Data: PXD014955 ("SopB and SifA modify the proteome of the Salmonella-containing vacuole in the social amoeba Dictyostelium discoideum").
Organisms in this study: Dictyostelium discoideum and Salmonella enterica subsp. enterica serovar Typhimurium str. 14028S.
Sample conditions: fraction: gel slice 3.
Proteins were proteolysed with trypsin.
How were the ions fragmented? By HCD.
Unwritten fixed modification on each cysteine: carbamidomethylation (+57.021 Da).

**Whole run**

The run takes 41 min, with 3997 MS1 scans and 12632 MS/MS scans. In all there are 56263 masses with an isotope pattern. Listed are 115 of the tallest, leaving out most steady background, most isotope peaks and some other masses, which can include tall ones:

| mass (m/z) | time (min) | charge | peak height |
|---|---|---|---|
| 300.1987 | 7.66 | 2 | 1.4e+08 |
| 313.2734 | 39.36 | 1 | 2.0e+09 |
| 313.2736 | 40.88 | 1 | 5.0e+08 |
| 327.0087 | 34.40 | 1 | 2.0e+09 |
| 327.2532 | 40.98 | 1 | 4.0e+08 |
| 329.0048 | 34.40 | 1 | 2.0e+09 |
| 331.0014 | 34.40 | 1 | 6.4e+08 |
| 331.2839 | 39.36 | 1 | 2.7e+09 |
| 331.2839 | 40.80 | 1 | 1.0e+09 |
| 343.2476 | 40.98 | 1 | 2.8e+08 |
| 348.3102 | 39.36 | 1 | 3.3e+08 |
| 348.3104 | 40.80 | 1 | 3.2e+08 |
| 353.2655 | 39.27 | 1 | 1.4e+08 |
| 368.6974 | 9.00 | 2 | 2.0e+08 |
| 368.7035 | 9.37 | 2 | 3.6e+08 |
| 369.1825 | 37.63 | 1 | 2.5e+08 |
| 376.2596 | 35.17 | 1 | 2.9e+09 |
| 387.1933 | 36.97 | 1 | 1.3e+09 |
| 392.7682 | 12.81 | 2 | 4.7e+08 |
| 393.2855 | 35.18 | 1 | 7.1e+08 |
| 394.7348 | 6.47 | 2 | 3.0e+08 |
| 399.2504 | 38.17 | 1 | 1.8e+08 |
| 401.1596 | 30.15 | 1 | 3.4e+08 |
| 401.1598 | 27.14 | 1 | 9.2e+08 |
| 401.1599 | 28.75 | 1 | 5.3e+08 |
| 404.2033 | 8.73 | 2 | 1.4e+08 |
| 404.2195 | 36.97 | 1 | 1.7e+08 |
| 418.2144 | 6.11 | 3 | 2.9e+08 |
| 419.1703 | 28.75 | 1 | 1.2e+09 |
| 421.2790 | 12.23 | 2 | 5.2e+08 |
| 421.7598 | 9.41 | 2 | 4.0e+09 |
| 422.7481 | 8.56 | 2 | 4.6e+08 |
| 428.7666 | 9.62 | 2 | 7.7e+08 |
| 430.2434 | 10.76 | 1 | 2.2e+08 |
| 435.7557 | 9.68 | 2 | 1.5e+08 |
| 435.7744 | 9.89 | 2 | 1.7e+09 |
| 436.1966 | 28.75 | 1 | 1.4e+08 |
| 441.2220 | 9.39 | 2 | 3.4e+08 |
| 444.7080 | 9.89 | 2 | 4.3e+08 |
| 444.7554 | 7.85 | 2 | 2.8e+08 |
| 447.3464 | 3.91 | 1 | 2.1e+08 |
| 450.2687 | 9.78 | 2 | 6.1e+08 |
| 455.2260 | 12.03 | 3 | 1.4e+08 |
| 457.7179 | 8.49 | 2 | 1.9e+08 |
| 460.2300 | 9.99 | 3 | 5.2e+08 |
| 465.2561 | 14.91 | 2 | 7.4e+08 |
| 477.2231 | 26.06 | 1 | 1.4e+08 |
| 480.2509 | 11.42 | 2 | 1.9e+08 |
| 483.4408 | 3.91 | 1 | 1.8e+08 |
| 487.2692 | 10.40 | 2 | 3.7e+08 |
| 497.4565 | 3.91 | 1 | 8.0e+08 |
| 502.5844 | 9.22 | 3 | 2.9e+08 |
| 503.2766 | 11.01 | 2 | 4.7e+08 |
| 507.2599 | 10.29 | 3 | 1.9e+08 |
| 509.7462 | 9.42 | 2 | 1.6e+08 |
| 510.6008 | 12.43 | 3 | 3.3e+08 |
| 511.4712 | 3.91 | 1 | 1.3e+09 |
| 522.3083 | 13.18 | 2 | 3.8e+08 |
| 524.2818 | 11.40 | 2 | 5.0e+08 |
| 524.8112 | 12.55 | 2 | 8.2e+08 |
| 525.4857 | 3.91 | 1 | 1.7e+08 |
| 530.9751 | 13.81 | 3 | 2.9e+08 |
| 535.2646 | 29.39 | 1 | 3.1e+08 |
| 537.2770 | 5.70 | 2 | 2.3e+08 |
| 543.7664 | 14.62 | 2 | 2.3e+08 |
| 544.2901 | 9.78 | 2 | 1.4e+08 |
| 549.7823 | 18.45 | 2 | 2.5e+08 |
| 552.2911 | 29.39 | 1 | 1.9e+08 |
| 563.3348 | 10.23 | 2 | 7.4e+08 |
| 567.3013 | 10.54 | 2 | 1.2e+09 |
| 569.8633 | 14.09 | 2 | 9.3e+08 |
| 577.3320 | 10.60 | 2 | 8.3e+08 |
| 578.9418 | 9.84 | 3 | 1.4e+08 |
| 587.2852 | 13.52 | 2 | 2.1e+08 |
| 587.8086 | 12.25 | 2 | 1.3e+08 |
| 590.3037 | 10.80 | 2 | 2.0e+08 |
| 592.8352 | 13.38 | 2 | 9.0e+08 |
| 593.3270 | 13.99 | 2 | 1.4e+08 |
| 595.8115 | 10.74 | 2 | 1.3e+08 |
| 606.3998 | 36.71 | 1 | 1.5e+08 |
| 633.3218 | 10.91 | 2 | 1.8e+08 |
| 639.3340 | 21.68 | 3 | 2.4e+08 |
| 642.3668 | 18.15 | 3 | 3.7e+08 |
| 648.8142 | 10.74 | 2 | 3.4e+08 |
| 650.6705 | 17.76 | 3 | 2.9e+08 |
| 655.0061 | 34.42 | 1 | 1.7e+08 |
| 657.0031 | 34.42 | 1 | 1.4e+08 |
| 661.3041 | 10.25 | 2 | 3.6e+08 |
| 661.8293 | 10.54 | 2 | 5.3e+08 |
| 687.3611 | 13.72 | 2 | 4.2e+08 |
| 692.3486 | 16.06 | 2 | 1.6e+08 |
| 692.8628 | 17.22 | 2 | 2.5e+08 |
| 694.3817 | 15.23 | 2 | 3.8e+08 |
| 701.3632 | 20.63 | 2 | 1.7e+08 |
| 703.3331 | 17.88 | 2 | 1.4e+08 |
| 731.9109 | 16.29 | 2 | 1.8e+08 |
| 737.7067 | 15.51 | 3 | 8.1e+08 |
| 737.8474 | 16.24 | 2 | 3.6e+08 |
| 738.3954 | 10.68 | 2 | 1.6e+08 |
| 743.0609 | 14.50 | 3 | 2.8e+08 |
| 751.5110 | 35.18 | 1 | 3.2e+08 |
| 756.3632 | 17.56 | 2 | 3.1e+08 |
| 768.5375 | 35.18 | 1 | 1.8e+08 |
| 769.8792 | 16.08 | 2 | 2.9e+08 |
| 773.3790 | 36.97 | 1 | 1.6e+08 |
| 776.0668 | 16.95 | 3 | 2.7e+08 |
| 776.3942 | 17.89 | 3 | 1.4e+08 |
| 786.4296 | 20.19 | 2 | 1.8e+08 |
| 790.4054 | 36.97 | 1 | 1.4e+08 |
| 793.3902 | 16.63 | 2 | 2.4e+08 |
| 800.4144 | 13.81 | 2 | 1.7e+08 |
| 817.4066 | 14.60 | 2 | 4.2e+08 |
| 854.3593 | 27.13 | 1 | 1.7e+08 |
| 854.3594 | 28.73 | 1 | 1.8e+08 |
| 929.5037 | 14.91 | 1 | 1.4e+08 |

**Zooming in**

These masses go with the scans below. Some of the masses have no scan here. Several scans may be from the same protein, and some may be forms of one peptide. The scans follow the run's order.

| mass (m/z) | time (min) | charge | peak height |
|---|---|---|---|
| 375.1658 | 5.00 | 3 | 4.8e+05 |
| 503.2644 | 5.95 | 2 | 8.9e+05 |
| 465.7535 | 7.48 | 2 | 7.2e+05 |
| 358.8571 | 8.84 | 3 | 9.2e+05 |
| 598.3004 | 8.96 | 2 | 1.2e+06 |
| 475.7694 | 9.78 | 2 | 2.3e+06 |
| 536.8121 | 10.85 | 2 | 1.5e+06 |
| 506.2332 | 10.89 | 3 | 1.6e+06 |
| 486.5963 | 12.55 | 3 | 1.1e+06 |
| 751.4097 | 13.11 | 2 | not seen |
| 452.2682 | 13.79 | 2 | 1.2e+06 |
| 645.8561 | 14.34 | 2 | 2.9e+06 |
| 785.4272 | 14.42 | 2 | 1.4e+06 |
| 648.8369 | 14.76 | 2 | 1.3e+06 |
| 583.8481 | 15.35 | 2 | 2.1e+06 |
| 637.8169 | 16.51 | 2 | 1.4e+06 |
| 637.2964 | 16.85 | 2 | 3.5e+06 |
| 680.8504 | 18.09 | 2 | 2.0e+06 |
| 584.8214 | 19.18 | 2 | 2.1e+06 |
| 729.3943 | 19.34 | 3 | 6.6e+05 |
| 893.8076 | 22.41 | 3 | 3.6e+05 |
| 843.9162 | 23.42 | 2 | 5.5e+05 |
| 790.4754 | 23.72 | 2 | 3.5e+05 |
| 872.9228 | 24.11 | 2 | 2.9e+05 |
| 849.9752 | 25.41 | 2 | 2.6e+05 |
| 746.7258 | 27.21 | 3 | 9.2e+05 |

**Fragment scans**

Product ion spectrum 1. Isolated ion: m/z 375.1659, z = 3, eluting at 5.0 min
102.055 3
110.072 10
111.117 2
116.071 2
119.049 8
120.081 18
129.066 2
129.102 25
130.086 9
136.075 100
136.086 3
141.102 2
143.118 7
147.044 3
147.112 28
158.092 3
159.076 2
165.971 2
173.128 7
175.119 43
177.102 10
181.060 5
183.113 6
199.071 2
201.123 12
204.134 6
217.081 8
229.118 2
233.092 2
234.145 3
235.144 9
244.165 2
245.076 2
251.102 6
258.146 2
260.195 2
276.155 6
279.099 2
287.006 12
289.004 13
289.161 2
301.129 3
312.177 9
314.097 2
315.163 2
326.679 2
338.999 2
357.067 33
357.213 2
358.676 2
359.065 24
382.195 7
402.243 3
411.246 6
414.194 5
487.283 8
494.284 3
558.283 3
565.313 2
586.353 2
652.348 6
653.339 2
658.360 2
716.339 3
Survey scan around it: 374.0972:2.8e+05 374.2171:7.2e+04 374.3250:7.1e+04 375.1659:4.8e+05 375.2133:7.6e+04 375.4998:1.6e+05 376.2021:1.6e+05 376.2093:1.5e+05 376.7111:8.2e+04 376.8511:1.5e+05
Annotated peaks:
175.119: y1
312.177: y2
411.246: y3
558.283: y4
315.163: y5^2+
716.339: y6
358.676: y6^2+
279.099: b2
158.092: y1-NH3
494.284: y4-CH4SO
652.348: y6-CH4SO
326.679: y6-CH4SO^2+
414.194: y7-H2O^2+
251.102: a2
102.055: imm. E
110.072: imm. H
136.075: imm. Y
Peptide call: YDESAM[Oxidation]VHR (99%)
Source protein: Dynein heavy chain, cytoplasmic (dhcA, P34036)

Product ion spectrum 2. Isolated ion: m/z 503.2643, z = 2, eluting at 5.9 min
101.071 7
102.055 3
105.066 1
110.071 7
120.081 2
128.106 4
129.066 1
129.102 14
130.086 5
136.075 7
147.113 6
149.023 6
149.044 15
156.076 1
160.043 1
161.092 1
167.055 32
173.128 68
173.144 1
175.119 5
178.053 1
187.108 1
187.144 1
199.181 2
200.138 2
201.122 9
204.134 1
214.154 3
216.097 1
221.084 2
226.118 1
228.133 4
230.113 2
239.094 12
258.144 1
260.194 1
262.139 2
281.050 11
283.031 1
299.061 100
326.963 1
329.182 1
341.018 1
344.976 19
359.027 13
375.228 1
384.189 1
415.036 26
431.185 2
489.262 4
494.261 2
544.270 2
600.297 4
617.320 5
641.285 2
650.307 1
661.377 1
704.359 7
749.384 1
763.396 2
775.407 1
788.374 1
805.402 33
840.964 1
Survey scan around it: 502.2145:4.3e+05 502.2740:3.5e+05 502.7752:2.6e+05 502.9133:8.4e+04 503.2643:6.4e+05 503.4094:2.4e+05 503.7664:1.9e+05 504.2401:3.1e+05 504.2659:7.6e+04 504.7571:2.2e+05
Annotated peaks:
147.113: y1
262.139: y2
375.228: y3
489.262: y4
617.320: y5
704.359: y6
805.402: y7
201.122: b2
129.102: y1-H2O
130.086: y1-NH3
600.297: y5-NH3
788.374: y7-NH3
173.128: a2
494.261: precursor-H2O^2+
431.185: internal TSQN
101.071: imm. Q
Peptide call: SITSQNLDK (99%)
Source protein: Dynein heavy chain, cytoplasmic (dhcA, P34036)

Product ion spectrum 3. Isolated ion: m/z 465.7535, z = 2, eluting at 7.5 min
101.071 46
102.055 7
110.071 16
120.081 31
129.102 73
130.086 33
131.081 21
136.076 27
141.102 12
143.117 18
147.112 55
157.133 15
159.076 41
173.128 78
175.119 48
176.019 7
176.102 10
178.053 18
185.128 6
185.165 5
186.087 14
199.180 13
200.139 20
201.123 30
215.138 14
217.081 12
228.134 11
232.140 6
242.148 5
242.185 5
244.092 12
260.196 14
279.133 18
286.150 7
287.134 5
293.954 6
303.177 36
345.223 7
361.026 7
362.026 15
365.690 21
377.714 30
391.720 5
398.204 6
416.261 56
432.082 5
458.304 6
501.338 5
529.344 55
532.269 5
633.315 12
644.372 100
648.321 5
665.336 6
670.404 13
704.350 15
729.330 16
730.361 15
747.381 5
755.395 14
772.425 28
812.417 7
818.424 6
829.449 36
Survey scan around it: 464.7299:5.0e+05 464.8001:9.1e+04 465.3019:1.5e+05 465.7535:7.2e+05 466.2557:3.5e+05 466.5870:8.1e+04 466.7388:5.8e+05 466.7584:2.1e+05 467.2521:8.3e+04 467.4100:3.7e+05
Annotated peaks:
175.119: y1
303.177: y2
416.261: y3
529.344: y4
644.372: y5
772.425: y6
829.449: y7
159.076: b2
287.134: b3
286.150: y2-NH3
755.395: y6-NH3
377.714: y6-H2O^2+
812.417: y7-NH3
131.081: a2
101.071: imm. Q
Peptide call: TGQDLLQR (99%)
Source protein: Dynein heavy chain, cytoplasmic (dhcA, P34036)

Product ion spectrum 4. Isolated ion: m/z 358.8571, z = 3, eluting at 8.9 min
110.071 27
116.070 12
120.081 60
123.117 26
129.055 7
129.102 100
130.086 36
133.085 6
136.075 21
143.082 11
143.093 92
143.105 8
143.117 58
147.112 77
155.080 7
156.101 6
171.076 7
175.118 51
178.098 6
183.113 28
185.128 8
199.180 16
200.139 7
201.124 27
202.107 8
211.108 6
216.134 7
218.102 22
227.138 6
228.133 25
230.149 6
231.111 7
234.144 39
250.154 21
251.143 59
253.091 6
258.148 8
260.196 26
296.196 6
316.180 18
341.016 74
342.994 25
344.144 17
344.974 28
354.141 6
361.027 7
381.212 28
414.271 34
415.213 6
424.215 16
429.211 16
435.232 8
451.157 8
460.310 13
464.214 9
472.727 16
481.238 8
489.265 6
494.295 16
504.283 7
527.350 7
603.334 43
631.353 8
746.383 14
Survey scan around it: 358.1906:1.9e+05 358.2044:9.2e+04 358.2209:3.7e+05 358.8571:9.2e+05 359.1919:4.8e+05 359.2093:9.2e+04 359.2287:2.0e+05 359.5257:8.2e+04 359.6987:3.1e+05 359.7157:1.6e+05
Annotated peaks:
147.112: y1
234.144: y2
381.212: y3
494.295: y4
631.353: y5
316.180: y5^2+
746.383: y6
424.215: y7^2+
481.238: y8^2+
228.133: b2
129.102: y1-H2O
130.086: y1-NH3
216.134: y2-H2O
415.213: y7-H2O^2+
472.727: y8-NH3^2+
211.108: b2-NH3
200.139: a2
354.141: internal TDH
110.071: imm. H
120.081: imm. F
Peptide call: LNTDHIFSK (99%)
Source protein: Dynein heavy chain, cytoplasmic (dhcA, P34036)

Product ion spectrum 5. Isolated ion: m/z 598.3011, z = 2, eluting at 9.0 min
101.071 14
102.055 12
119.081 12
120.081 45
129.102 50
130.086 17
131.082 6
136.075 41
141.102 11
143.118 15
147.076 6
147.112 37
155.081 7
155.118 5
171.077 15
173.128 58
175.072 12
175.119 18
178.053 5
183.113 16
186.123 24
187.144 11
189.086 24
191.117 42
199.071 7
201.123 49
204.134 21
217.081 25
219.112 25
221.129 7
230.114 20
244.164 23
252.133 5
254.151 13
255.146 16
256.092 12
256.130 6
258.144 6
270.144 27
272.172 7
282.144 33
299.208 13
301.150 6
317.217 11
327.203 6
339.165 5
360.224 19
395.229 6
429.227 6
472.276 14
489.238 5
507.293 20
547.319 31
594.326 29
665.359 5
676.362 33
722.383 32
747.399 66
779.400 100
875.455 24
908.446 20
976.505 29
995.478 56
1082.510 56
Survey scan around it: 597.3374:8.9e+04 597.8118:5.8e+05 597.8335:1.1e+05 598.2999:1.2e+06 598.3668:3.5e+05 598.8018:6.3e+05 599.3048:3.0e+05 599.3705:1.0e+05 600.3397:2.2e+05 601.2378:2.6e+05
Annotated peaks:
147.112: y1
360.224: y3
507.293: y4
594.326: y5
665.359: y6
722.383: y7
779.400: y8
908.446: y9
995.478: y10
1082.510: y11
201.123: b2
129.102: y1-H2O
130.086: y1-NH3
489.238: y10-H2O^2+
183.113: b2-H2O
270.144: b3-H2O
173.128: a2
147.076: internal SS-CO
175.072: internal SS
189.086: internal SE-CO
199.071: internal SE-H2O
217.081: internal SE
102.055: imm. E
120.081: imm. F
Peptide call: ISSEGGASFNVK (99%)
Source protein: Dynein heavy chain, cytoplasmic (dhcA, P34036)

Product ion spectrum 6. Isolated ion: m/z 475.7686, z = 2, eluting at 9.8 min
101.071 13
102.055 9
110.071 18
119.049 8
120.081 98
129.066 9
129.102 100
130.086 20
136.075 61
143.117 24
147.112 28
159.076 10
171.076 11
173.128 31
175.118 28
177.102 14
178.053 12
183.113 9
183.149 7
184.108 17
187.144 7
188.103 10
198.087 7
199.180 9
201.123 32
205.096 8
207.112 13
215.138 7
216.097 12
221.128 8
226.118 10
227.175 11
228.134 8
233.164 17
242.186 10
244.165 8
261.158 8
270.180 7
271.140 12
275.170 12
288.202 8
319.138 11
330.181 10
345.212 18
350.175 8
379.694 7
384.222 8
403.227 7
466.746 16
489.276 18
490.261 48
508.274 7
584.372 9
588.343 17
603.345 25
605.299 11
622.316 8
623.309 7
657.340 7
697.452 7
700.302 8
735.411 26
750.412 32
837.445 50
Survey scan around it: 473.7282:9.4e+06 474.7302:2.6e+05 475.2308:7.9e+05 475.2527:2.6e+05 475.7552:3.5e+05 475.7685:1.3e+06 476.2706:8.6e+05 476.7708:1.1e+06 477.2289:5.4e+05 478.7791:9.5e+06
Annotated peaks:
147.112: y1
275.170: y3
403.227: y4
490.261: y5
603.345: y6
750.412: y7
837.445: y8
201.123: b2
129.102: y1-H2O
130.086: y1-NH3
183.113: b2-H2O
330.181: b3-H2O
173.128: a2
101.071: imm. Q
120.081: imm. F
Peptide call: ISFISQGAK (99%)
Source protein: Dynein heavy chain, cytoplasmic (dhcA, P34036)

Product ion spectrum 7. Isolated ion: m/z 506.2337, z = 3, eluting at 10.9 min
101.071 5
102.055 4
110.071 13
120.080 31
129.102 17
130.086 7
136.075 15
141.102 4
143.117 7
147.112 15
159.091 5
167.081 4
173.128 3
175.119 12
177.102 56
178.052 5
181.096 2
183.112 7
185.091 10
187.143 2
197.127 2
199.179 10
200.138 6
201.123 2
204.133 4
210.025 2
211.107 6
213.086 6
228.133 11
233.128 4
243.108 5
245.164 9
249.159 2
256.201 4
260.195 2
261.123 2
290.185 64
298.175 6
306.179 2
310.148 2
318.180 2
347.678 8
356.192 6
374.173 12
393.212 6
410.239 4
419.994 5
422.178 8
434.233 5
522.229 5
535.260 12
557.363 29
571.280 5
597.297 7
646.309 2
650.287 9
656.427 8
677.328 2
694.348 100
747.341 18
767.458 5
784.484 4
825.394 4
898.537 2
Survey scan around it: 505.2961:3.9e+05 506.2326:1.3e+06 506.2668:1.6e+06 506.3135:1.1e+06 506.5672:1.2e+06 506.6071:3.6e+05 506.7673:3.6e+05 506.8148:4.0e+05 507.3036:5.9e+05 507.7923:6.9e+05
Annotated peaks:
175.119: y1
422.178: y3
535.260: y4
650.287: y5
747.341: y6
374.173: y6^2+
213.086: b2
522.229: b5
185.091: a2
310.148: internal TAH
110.071: imm. H
120.080: imm. F
Peptide call: DPTAHFTPDLCSR (99%)
Source protein: Dynein heavy chain, cytoplasmic (dhcA, P34036)

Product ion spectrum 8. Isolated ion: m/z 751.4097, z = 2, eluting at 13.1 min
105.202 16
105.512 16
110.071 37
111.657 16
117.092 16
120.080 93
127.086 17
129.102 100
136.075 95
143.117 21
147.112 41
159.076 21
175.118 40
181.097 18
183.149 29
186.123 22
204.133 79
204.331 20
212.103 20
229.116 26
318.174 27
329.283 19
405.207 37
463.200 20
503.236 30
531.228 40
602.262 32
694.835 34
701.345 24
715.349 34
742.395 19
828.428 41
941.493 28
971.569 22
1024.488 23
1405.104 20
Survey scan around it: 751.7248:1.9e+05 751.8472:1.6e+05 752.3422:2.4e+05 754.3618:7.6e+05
Annotated peaks:
147.112: y1
204.133: y2
318.174: y4
405.207: y5
971.569: y11
531.228: b5
602.262: b6
715.349: b7
828.428: b8
129.102: y1-H2O
186.123: y2-H2O
181.097: a2
503.236: a5
742.395: precursor-H2O^2+
110.071: imm. H
Peptide call: [Gln->pyro-Glu]-QPQGHALLIGVSGGGK (98%)
Source protein: Dynein heavy chain, cytoplasmic (dhcA, P34036)

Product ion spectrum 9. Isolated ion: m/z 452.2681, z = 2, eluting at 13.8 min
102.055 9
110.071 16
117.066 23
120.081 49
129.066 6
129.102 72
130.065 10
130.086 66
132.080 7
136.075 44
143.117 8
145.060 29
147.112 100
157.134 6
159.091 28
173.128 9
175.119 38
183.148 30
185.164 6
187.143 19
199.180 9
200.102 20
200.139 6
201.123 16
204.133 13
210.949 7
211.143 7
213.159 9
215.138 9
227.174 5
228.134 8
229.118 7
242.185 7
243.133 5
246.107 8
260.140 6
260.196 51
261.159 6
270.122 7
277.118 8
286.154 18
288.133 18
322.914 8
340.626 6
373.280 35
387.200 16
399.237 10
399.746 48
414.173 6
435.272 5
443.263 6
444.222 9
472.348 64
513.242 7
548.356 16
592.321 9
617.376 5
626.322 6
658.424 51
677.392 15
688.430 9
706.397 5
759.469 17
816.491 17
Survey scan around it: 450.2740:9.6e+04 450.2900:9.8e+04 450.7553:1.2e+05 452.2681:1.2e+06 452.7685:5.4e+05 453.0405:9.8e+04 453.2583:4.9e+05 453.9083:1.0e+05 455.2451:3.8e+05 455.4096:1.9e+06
Annotated peaks:
147.112: y1
260.196: y2
373.280: y3
472.348: y4
658.424: y5
759.469: y6
816.491: y7
145.060: b2
246.107: b3
129.102: y1-H2O
130.086: y1-NH3
242.185: y2-H2O
399.746: y7-H2O^2+
414.173: b4-H2O
513.242: b5-H2O
626.322: b6-H2O
117.066: a2
443.263: precursor-H2O^2+
185.164: internal VL-CO
199.180: internal LL-CO
213.159: internal VL
227.174: internal LL
260.140: internal TW-CO
270.122: internal TW-H2O
286.154: internal WV
288.133: internal TW
387.200: internal TWV
399.237: internal WVL
444.222: internal GTWV
159.091: imm. W
Peptide call: SGTWVLLK (99%)
Source protein: Dynein heavy chain, cytoplasmic (dhcA, P34036)

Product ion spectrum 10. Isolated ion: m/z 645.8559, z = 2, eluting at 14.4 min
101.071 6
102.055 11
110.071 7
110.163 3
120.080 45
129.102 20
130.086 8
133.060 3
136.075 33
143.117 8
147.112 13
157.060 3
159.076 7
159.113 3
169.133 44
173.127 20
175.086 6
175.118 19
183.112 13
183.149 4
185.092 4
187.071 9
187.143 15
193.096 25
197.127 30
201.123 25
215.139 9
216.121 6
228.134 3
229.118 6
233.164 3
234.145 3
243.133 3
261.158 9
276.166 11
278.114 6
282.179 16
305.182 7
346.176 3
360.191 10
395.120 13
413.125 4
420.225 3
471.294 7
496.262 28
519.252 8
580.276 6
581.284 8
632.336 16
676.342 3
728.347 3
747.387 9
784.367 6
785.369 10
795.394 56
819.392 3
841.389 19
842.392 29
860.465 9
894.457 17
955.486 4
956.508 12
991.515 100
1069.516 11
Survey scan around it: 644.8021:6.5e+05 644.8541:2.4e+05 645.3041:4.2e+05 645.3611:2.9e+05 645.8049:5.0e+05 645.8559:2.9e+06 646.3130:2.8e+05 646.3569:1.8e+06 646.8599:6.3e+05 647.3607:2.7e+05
Annotated peaks:
175.118: y1
276.166: y2
519.252: y4
632.336: y5
795.394: y6
894.457: y7
991.515: y8
496.262: y8^2+
201.123: b2
183.112: b2-H2O
282.179: b3-H2O
173.127: a2
169.133: internal VP-CO
197.127: internal VP
228.134: internal LN
360.191: internal PVY
102.055: imm. E
136.075: imm. Y
Peptide call: LSVPVYLNETR (99%)
Source protein: Dynein heavy chain, cytoplasmic (dhcA, P34036)

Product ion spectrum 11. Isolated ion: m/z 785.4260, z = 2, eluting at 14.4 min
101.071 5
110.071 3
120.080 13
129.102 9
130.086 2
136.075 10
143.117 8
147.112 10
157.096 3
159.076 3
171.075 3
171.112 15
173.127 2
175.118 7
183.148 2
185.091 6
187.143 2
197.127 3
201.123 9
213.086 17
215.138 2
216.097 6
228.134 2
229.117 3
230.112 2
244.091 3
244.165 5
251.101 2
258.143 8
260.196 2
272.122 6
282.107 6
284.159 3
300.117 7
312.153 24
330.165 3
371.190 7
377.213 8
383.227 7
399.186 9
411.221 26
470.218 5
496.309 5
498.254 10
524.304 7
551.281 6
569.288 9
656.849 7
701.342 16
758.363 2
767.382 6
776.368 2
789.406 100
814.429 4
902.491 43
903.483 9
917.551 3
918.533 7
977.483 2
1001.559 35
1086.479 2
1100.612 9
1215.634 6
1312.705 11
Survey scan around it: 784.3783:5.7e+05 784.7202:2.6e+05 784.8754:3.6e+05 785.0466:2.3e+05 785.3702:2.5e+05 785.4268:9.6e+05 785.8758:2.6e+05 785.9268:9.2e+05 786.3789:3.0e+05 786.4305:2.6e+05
Annotated peaks:
175.118: y1
377.213: y3
789.406: y7
902.491: y8
1001.559: y9
1100.612: y10
1312.705: y12
656.849: y12^2+
171.112: b2
258.143: b3
470.218: b5
569.288: b6
551.281: b6-H2O
143.117: a2
157.096: internal SP-CO
159.076: internal AS
173.127: internal TV-CO
185.091: internal SP
201.123: internal TV
213.086: internal PD
282.107: internal SPD-H2O
300.117: internal SPD
312.153: internal PDV
399.186: internal SPDV
411.221: internal PDVV
524.304: internal PDVVI
Peptide call: VASPDVVIPTVDTTR (99%)
Source protein: Dynein heavy chain, cytoplasmic (dhcA, P34036)

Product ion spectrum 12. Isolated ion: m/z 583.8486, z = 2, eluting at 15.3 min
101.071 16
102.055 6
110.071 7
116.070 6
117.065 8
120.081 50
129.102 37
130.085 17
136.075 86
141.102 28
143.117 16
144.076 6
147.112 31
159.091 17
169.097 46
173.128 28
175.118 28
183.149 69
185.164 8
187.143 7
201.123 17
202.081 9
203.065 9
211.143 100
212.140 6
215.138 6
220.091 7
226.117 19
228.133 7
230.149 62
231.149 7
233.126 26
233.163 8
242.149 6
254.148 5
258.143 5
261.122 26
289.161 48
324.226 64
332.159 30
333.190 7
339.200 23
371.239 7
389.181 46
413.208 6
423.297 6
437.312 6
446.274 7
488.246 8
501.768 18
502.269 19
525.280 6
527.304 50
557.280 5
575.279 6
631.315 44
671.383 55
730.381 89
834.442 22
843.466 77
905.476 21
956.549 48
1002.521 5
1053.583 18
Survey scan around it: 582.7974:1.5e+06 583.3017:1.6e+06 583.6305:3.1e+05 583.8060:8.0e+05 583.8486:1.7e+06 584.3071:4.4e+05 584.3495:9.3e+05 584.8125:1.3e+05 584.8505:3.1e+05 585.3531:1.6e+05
Annotated peaks:
175.118: y1
289.161: y2
631.315: y5
730.381: y6
843.466: y7
956.549: y8
527.304: y9^2+
211.143: b2
324.226: b3
437.312: b4
183.149: a2
423.297: internal PLIV
Peptide call: IPLIVNIDNR (99%)
Source protein: Dynein heavy chain, cytoplasmic (dhcA, P34036)

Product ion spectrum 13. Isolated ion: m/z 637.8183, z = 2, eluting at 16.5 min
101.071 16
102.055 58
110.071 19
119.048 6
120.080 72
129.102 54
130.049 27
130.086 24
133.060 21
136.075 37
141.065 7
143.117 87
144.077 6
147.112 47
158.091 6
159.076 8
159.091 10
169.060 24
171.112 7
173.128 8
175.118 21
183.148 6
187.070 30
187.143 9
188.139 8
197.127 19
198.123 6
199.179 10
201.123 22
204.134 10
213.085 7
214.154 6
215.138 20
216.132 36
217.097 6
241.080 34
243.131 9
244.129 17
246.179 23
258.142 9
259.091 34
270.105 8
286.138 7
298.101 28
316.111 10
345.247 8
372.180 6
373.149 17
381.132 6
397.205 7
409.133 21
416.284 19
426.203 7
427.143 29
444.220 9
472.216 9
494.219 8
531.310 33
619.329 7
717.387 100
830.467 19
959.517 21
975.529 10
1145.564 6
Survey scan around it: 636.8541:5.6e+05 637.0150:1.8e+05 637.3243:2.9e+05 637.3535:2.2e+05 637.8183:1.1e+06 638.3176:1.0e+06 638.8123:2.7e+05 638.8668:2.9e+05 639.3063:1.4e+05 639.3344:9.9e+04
Annotated peaks:
147.112: y1
246.179: y2
345.247: y3
416.284: y4
531.310: y5
717.387: y6
830.467: y7
959.517: y8
187.070: b2
316.111: b3
129.102: y1-H2O
130.086: y1-NH3
169.060: b2-H2O
298.101: b3-H2O
427.143: b4-H2O
102.055: a1
159.076: a2
286.138: internal DAV
373.149: internal WDA
472.216: internal WDAV
159.091: imm. W
Peptide call: EGEEIWDAVVK (99%)
Source protein: Dynein heavy chain, cytoplasmic (dhcA, P34036)

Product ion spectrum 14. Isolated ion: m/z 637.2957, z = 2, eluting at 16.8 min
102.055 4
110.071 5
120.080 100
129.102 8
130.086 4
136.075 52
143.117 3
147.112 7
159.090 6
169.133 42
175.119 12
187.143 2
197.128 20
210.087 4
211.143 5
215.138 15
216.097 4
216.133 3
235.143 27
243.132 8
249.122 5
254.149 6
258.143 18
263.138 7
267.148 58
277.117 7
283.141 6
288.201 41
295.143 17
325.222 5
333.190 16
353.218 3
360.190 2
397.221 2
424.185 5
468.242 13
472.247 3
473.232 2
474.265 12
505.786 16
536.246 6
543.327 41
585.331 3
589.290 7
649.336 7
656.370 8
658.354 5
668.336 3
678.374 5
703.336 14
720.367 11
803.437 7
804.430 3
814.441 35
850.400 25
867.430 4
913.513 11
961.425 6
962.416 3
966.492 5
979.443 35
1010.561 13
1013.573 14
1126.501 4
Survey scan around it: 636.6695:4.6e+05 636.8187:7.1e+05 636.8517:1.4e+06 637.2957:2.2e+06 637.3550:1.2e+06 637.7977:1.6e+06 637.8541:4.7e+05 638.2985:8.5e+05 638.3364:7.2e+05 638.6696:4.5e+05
Annotated peaks:
175.119: y1
288.201: y2
474.265: y4
589.290: y5
703.336: y6
850.400: y7
979.443: y8
1126.501: y9
295.143: b2
424.185: b3
961.425: y8-H2O
962.416: y8-NH3
267.148: a2
249.122: internal FE-CO
277.117: internal FE
102.055: imm. E
120.080: imm. F
Peptide call: FFEFNDADLR (99%)
Source protein: Dynein heavy chain, cytoplasmic (dhcA, P34036)

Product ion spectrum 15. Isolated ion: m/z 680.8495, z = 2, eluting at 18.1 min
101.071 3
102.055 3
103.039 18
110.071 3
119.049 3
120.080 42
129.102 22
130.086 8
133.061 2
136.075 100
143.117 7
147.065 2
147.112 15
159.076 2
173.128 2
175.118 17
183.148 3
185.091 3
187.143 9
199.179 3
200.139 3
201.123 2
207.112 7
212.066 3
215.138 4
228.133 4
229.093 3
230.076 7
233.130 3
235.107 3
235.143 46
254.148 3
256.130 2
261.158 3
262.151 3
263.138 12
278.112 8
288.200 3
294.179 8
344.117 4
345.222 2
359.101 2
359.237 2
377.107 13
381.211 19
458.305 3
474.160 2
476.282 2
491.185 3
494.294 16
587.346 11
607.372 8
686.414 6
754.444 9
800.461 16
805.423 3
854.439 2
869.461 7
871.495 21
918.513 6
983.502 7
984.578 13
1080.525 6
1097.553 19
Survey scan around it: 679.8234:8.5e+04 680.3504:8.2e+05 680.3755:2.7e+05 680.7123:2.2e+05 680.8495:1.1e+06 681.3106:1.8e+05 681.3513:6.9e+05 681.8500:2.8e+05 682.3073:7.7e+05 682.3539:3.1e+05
Annotated peaks:
175.118: y1
288.200: y2
359.237: y3
587.346: y5
686.414: y6
800.461: y7
871.495: y8
984.578: y9
230.076: b2
377.107: b3
212.066: b2-H2O
359.101: b3-H2O
102.055: imm. E
Peptide call: DNM[Oxidation]LANVVEALR (98%)
Source protein: Large ribosomal subunit protein uL16 (rpl10, Q54J69)
Looks chimeric with: VYNNDFLLSFK, charge 2, m/z 680.35; its peaks: y1 147.112, b2 263.138, y2 294.179, y3 381.211, y4 494.294, y6 754.444, y9 1097.553

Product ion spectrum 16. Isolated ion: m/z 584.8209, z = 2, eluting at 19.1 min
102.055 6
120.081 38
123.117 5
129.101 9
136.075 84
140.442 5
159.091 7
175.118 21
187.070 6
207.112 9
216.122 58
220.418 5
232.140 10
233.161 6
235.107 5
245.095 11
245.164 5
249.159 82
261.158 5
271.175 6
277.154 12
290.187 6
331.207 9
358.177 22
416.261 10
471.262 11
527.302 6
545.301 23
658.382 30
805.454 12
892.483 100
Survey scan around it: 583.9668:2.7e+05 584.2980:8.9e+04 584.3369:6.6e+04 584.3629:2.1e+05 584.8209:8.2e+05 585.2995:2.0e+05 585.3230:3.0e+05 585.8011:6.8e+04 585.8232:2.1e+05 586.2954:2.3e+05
Annotated peaks:
175.118: y1
232.140: y2
416.261: y4
545.301: y5
658.382: y6
805.454: y7
892.483: y8
277.154: b2
249.159: a2
207.112: internal SF-CO
235.107: internal SF
261.158: internal FL
102.055: imm. E
120.081: imm. F
136.075: imm. Y
Peptide call: YLSFLEAIGR (99%)
Source protein: Dynein heavy chain, cytoplasmic (dhcA, P34036)

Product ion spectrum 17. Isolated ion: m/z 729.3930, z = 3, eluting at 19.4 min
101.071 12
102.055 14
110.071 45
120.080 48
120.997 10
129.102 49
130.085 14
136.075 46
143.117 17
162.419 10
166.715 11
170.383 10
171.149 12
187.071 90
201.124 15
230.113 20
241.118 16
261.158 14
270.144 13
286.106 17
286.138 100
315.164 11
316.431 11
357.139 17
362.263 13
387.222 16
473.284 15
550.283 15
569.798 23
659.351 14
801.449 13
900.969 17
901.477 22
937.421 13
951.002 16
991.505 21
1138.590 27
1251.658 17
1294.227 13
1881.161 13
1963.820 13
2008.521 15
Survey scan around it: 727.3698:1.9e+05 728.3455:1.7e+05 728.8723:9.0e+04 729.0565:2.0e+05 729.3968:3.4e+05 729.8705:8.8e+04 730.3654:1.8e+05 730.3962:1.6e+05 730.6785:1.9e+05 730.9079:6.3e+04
Annotated peaks:
473.284: y4
659.351: y6
1138.590: y10
569.798: y10^2+
1251.658: y11
900.969: y16^2+
187.071: b2
286.138: b3
201.124: internal SL
230.113: internal QT
387.222: internal VSSL
101.071: imm. Q
102.055: imm. E
110.071: imm. H
136.075: imm. Y
901.477: y16^2+ isotope
Peptide call: DAVVSSLVYIHQTIGEANIR as its M+1 isotope (90%)
Source protein: Dynein heavy chain, cytoplasmic (dhcA, P34036)

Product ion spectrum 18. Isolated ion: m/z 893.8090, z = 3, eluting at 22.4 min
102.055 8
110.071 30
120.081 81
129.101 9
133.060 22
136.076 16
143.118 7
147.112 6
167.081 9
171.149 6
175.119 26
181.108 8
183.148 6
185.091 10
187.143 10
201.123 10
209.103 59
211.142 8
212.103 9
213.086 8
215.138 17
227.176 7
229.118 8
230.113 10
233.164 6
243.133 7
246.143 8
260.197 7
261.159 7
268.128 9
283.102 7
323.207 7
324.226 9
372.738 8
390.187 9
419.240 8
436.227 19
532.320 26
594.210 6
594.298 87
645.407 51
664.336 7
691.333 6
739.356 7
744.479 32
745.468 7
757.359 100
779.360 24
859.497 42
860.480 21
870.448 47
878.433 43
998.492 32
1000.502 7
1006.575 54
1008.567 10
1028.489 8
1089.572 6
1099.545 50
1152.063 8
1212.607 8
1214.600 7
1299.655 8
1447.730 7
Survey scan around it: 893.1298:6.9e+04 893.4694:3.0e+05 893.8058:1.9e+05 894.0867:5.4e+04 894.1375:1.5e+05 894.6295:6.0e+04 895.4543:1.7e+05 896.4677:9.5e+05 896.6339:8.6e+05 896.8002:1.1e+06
Annotated peaks:
175.119: y1
436.227: y3
594.298: y5
757.359: y6
870.448: y7
998.492: y8
1099.545: y9
1299.655: y11
209.103: b2
419.240: b4
532.320: b5
645.407: b6
323.207: b6^2+
744.479: b7
372.738: b7^2+
859.497: b8
1006.575: b9
739.356: y6-H2O
1447.730: b14-H2O
181.108: a2
167.081: internal PS-H2O
183.148: internal PI-CO
185.091: internal PS
187.143: internal LT-CO
201.123: internal SL
211.142: internal PI
212.103: internal TQ-H2O
215.138: internal LT
227.176: internal IL
230.113: internal TQ
324.226: internal PIL
110.071: imm. H
120.081: imm. F
136.076: imm. Y
Peptide call: HAPILLVDFPSTSSLTQIYGTFNR as its M+2 isotope (99%)
Source protein: Dynein heavy chain, cytoplasmic (dhcA, P34036)

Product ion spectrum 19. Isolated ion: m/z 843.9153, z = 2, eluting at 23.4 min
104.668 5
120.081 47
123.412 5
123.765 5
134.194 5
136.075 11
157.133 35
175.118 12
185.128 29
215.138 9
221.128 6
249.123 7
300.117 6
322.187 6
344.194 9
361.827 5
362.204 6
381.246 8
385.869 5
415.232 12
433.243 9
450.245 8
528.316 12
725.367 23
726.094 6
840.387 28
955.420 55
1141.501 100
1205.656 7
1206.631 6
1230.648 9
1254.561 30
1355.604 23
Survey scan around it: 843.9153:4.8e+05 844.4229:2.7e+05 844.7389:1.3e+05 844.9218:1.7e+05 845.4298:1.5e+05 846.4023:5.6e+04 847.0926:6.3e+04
Annotated peaks:
175.118: y1
322.187: y2
450.245: y4
725.367: y6
955.420: y8
1141.501: y9
185.128: b2
433.243: b4
415.232: b4-H2O
528.316: b5-H2O
157.133: a2
215.138: internal TL
221.128: internal FT-CO
249.123: internal FT
344.194: internal LFT-H2O
362.204: internal LFT
120.081: imm. F
Peptide call: ALFTLWDDQFGAFR (99%)
Source protein: Dynein heavy chain, cytoplasmic (dhcA, P34036)

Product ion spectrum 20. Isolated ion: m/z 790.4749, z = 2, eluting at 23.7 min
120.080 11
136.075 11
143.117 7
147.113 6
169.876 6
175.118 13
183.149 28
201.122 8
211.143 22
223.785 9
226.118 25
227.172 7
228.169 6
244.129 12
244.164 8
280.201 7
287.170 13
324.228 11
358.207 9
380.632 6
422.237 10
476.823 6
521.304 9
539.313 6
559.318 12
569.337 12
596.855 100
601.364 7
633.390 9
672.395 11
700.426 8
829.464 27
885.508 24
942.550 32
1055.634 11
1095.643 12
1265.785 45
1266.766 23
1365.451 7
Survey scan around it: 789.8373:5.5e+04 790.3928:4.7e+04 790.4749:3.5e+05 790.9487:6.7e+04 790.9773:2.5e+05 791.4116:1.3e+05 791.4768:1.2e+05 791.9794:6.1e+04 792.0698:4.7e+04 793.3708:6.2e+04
Annotated peaks:
175.118: y1
601.364: y5
700.426: y6
829.464: y7
942.550: y8
1055.634: y9
1265.785: y11
633.390: y11^2+
244.129: b3
226.118: b3-H2O
324.228: internal PLI
Peptide call: VSGAPLILEVLAIER (99%)
Source protein: Dynein heavy chain, cytoplasmic (dhcA, P34036)

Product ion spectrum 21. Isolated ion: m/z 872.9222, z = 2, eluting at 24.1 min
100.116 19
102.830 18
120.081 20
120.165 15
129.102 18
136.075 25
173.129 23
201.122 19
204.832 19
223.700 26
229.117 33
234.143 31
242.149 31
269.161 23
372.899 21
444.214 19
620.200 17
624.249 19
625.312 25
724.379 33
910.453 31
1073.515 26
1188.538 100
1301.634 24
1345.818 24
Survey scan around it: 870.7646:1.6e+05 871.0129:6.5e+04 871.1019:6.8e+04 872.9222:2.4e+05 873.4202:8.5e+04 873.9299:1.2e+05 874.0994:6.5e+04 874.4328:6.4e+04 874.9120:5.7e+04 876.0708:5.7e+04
Annotated peaks:
234.143: y2
625.312: y5
724.379: y6
910.453: y7
1073.515: y8
1188.538: y9
1301.634: y10
242.149: b3
444.214: b5
129.102: y1-H2O
201.122: internal SI
229.117: internal LD
136.075: imm. Y
Peptide call: GALDSIDYWVDLYSK (99%)
Source protein: Dynein heavy chain, cytoplasmic (dhcA, P34036)

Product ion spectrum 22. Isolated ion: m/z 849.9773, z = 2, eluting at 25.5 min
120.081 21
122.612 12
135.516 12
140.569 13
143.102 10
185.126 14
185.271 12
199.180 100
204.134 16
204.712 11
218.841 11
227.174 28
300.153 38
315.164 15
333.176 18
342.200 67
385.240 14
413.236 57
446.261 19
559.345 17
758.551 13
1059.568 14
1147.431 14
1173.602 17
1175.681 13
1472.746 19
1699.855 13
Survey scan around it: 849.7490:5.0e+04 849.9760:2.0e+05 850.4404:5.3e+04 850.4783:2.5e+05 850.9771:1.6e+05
Annotated peaks:
204.134: y2
333.176: y3
446.261: y4
559.345: y5
1059.568: y9
1173.602: y10
1472.746: y13
227.174: b2
342.200: b3
413.236: b4
315.164: y3-H2O
199.180: a2
385.240: a4
185.126: internal AI
300.153: internal IDA
Peptide call: LIDAINSWVQLIEGK (99%)
Source protein: Dynein heavy chain, cytoplasmic (dhcA, P34036)

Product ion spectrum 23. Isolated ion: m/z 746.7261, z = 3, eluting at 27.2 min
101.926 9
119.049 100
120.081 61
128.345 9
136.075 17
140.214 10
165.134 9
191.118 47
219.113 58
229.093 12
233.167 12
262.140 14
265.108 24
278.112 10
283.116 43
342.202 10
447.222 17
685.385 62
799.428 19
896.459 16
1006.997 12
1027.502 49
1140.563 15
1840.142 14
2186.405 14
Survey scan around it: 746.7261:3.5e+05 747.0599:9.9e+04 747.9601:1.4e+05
Annotated peaks:
262.140: y2
685.385: y6
799.428: y7
1027.502: y9
219.113: b2
447.222: b4
191.118: a2
229.093: internal NN
278.112: internal YN
342.202: internal LDI
120.081: imm. F
136.075: imm. Y
Peptide call: AFLDIFYNLLNNNPNLVDK as its M+1 isotope (90%)
Source protein: Dynein heavy chain, cytoplasmic (dhcA, P34036)

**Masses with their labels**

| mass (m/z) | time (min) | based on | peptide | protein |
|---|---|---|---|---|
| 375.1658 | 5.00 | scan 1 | YDESAM[Oxidation]VHR | dhcA |
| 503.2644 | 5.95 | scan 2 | SITSQNLDK | dhcA |
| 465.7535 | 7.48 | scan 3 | TGQDLLQR | dhcA |
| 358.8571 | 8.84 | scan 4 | LNTDHIFSK | dhcA |
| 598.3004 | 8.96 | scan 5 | ISSEGGASFNVK | dhcA |
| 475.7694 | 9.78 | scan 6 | ISFISQGAK | dhcA |
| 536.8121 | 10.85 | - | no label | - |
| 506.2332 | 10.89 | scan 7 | DPTAHFTPDLCSR | dhcA |
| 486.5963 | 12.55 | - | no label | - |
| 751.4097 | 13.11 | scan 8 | [Gln->pyro-Glu]-QPQGHALLIGVSGGGK | dhcA |
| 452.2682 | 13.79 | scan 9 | SGTWVLLK | dhcA |
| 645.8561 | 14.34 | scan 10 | LSVPVYLNETR | dhcA |
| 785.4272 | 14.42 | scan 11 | VASPDVVIPTVDTTR | dhcA |
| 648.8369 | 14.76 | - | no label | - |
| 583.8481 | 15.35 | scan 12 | IPLIVNIDNR | dhcA |
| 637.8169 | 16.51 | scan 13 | EGEEIWDAVVK | dhcA |
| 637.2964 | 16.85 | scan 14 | FFEFNDADLR | dhcA |
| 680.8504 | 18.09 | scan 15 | DNM[Oxidation]LANVVEALR | rpl10 |
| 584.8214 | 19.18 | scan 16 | YLSFLEAIGR | dhcA |
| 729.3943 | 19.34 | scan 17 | DAVVSSLVYIHQTIGEANIR as its M+1 isotope | dhcA |
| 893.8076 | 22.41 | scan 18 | HAPILLVDFPSTSSLTQIYGTFNR as its M+2 isotope | dhcA |
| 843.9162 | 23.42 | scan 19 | ALFTLWDDQFGAFR | dhcA |
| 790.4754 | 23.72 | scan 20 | VSGAPLILEVLAIER | dhcA |
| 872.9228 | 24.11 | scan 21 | GALDSIDYWVDLYSK | dhcA |
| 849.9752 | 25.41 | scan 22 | LIDAINSWVQLIEGK | dhcA |
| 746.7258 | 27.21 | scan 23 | AFLDIFYNLLNNNPNLVDK as its M+1 isotope | dhcA |

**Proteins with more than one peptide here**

- Scans 1, 2, 3, 4, 5, 6, 7, 8, 9, 10, 11, 12, 13, 14, 16, 17, 18, 19, 20, 21, 22 and 23: 22 peptides of Dynein heavy chain, cytoplasmic (dhcA, P34036). These scans cover residues 212-220, 429-438, 470-483, 498-507, 582-592, 734-742, 799-807, 949-963, 1069-1077, 1259-1266, 1650-1664, 2641-2655, 2810-2833, 3007-3022, 3225-3244, 3768-3780, 3915-3933, 4181-4188, 4295-4319, 4629-4640 and 4686-4696 of its 4730 residues.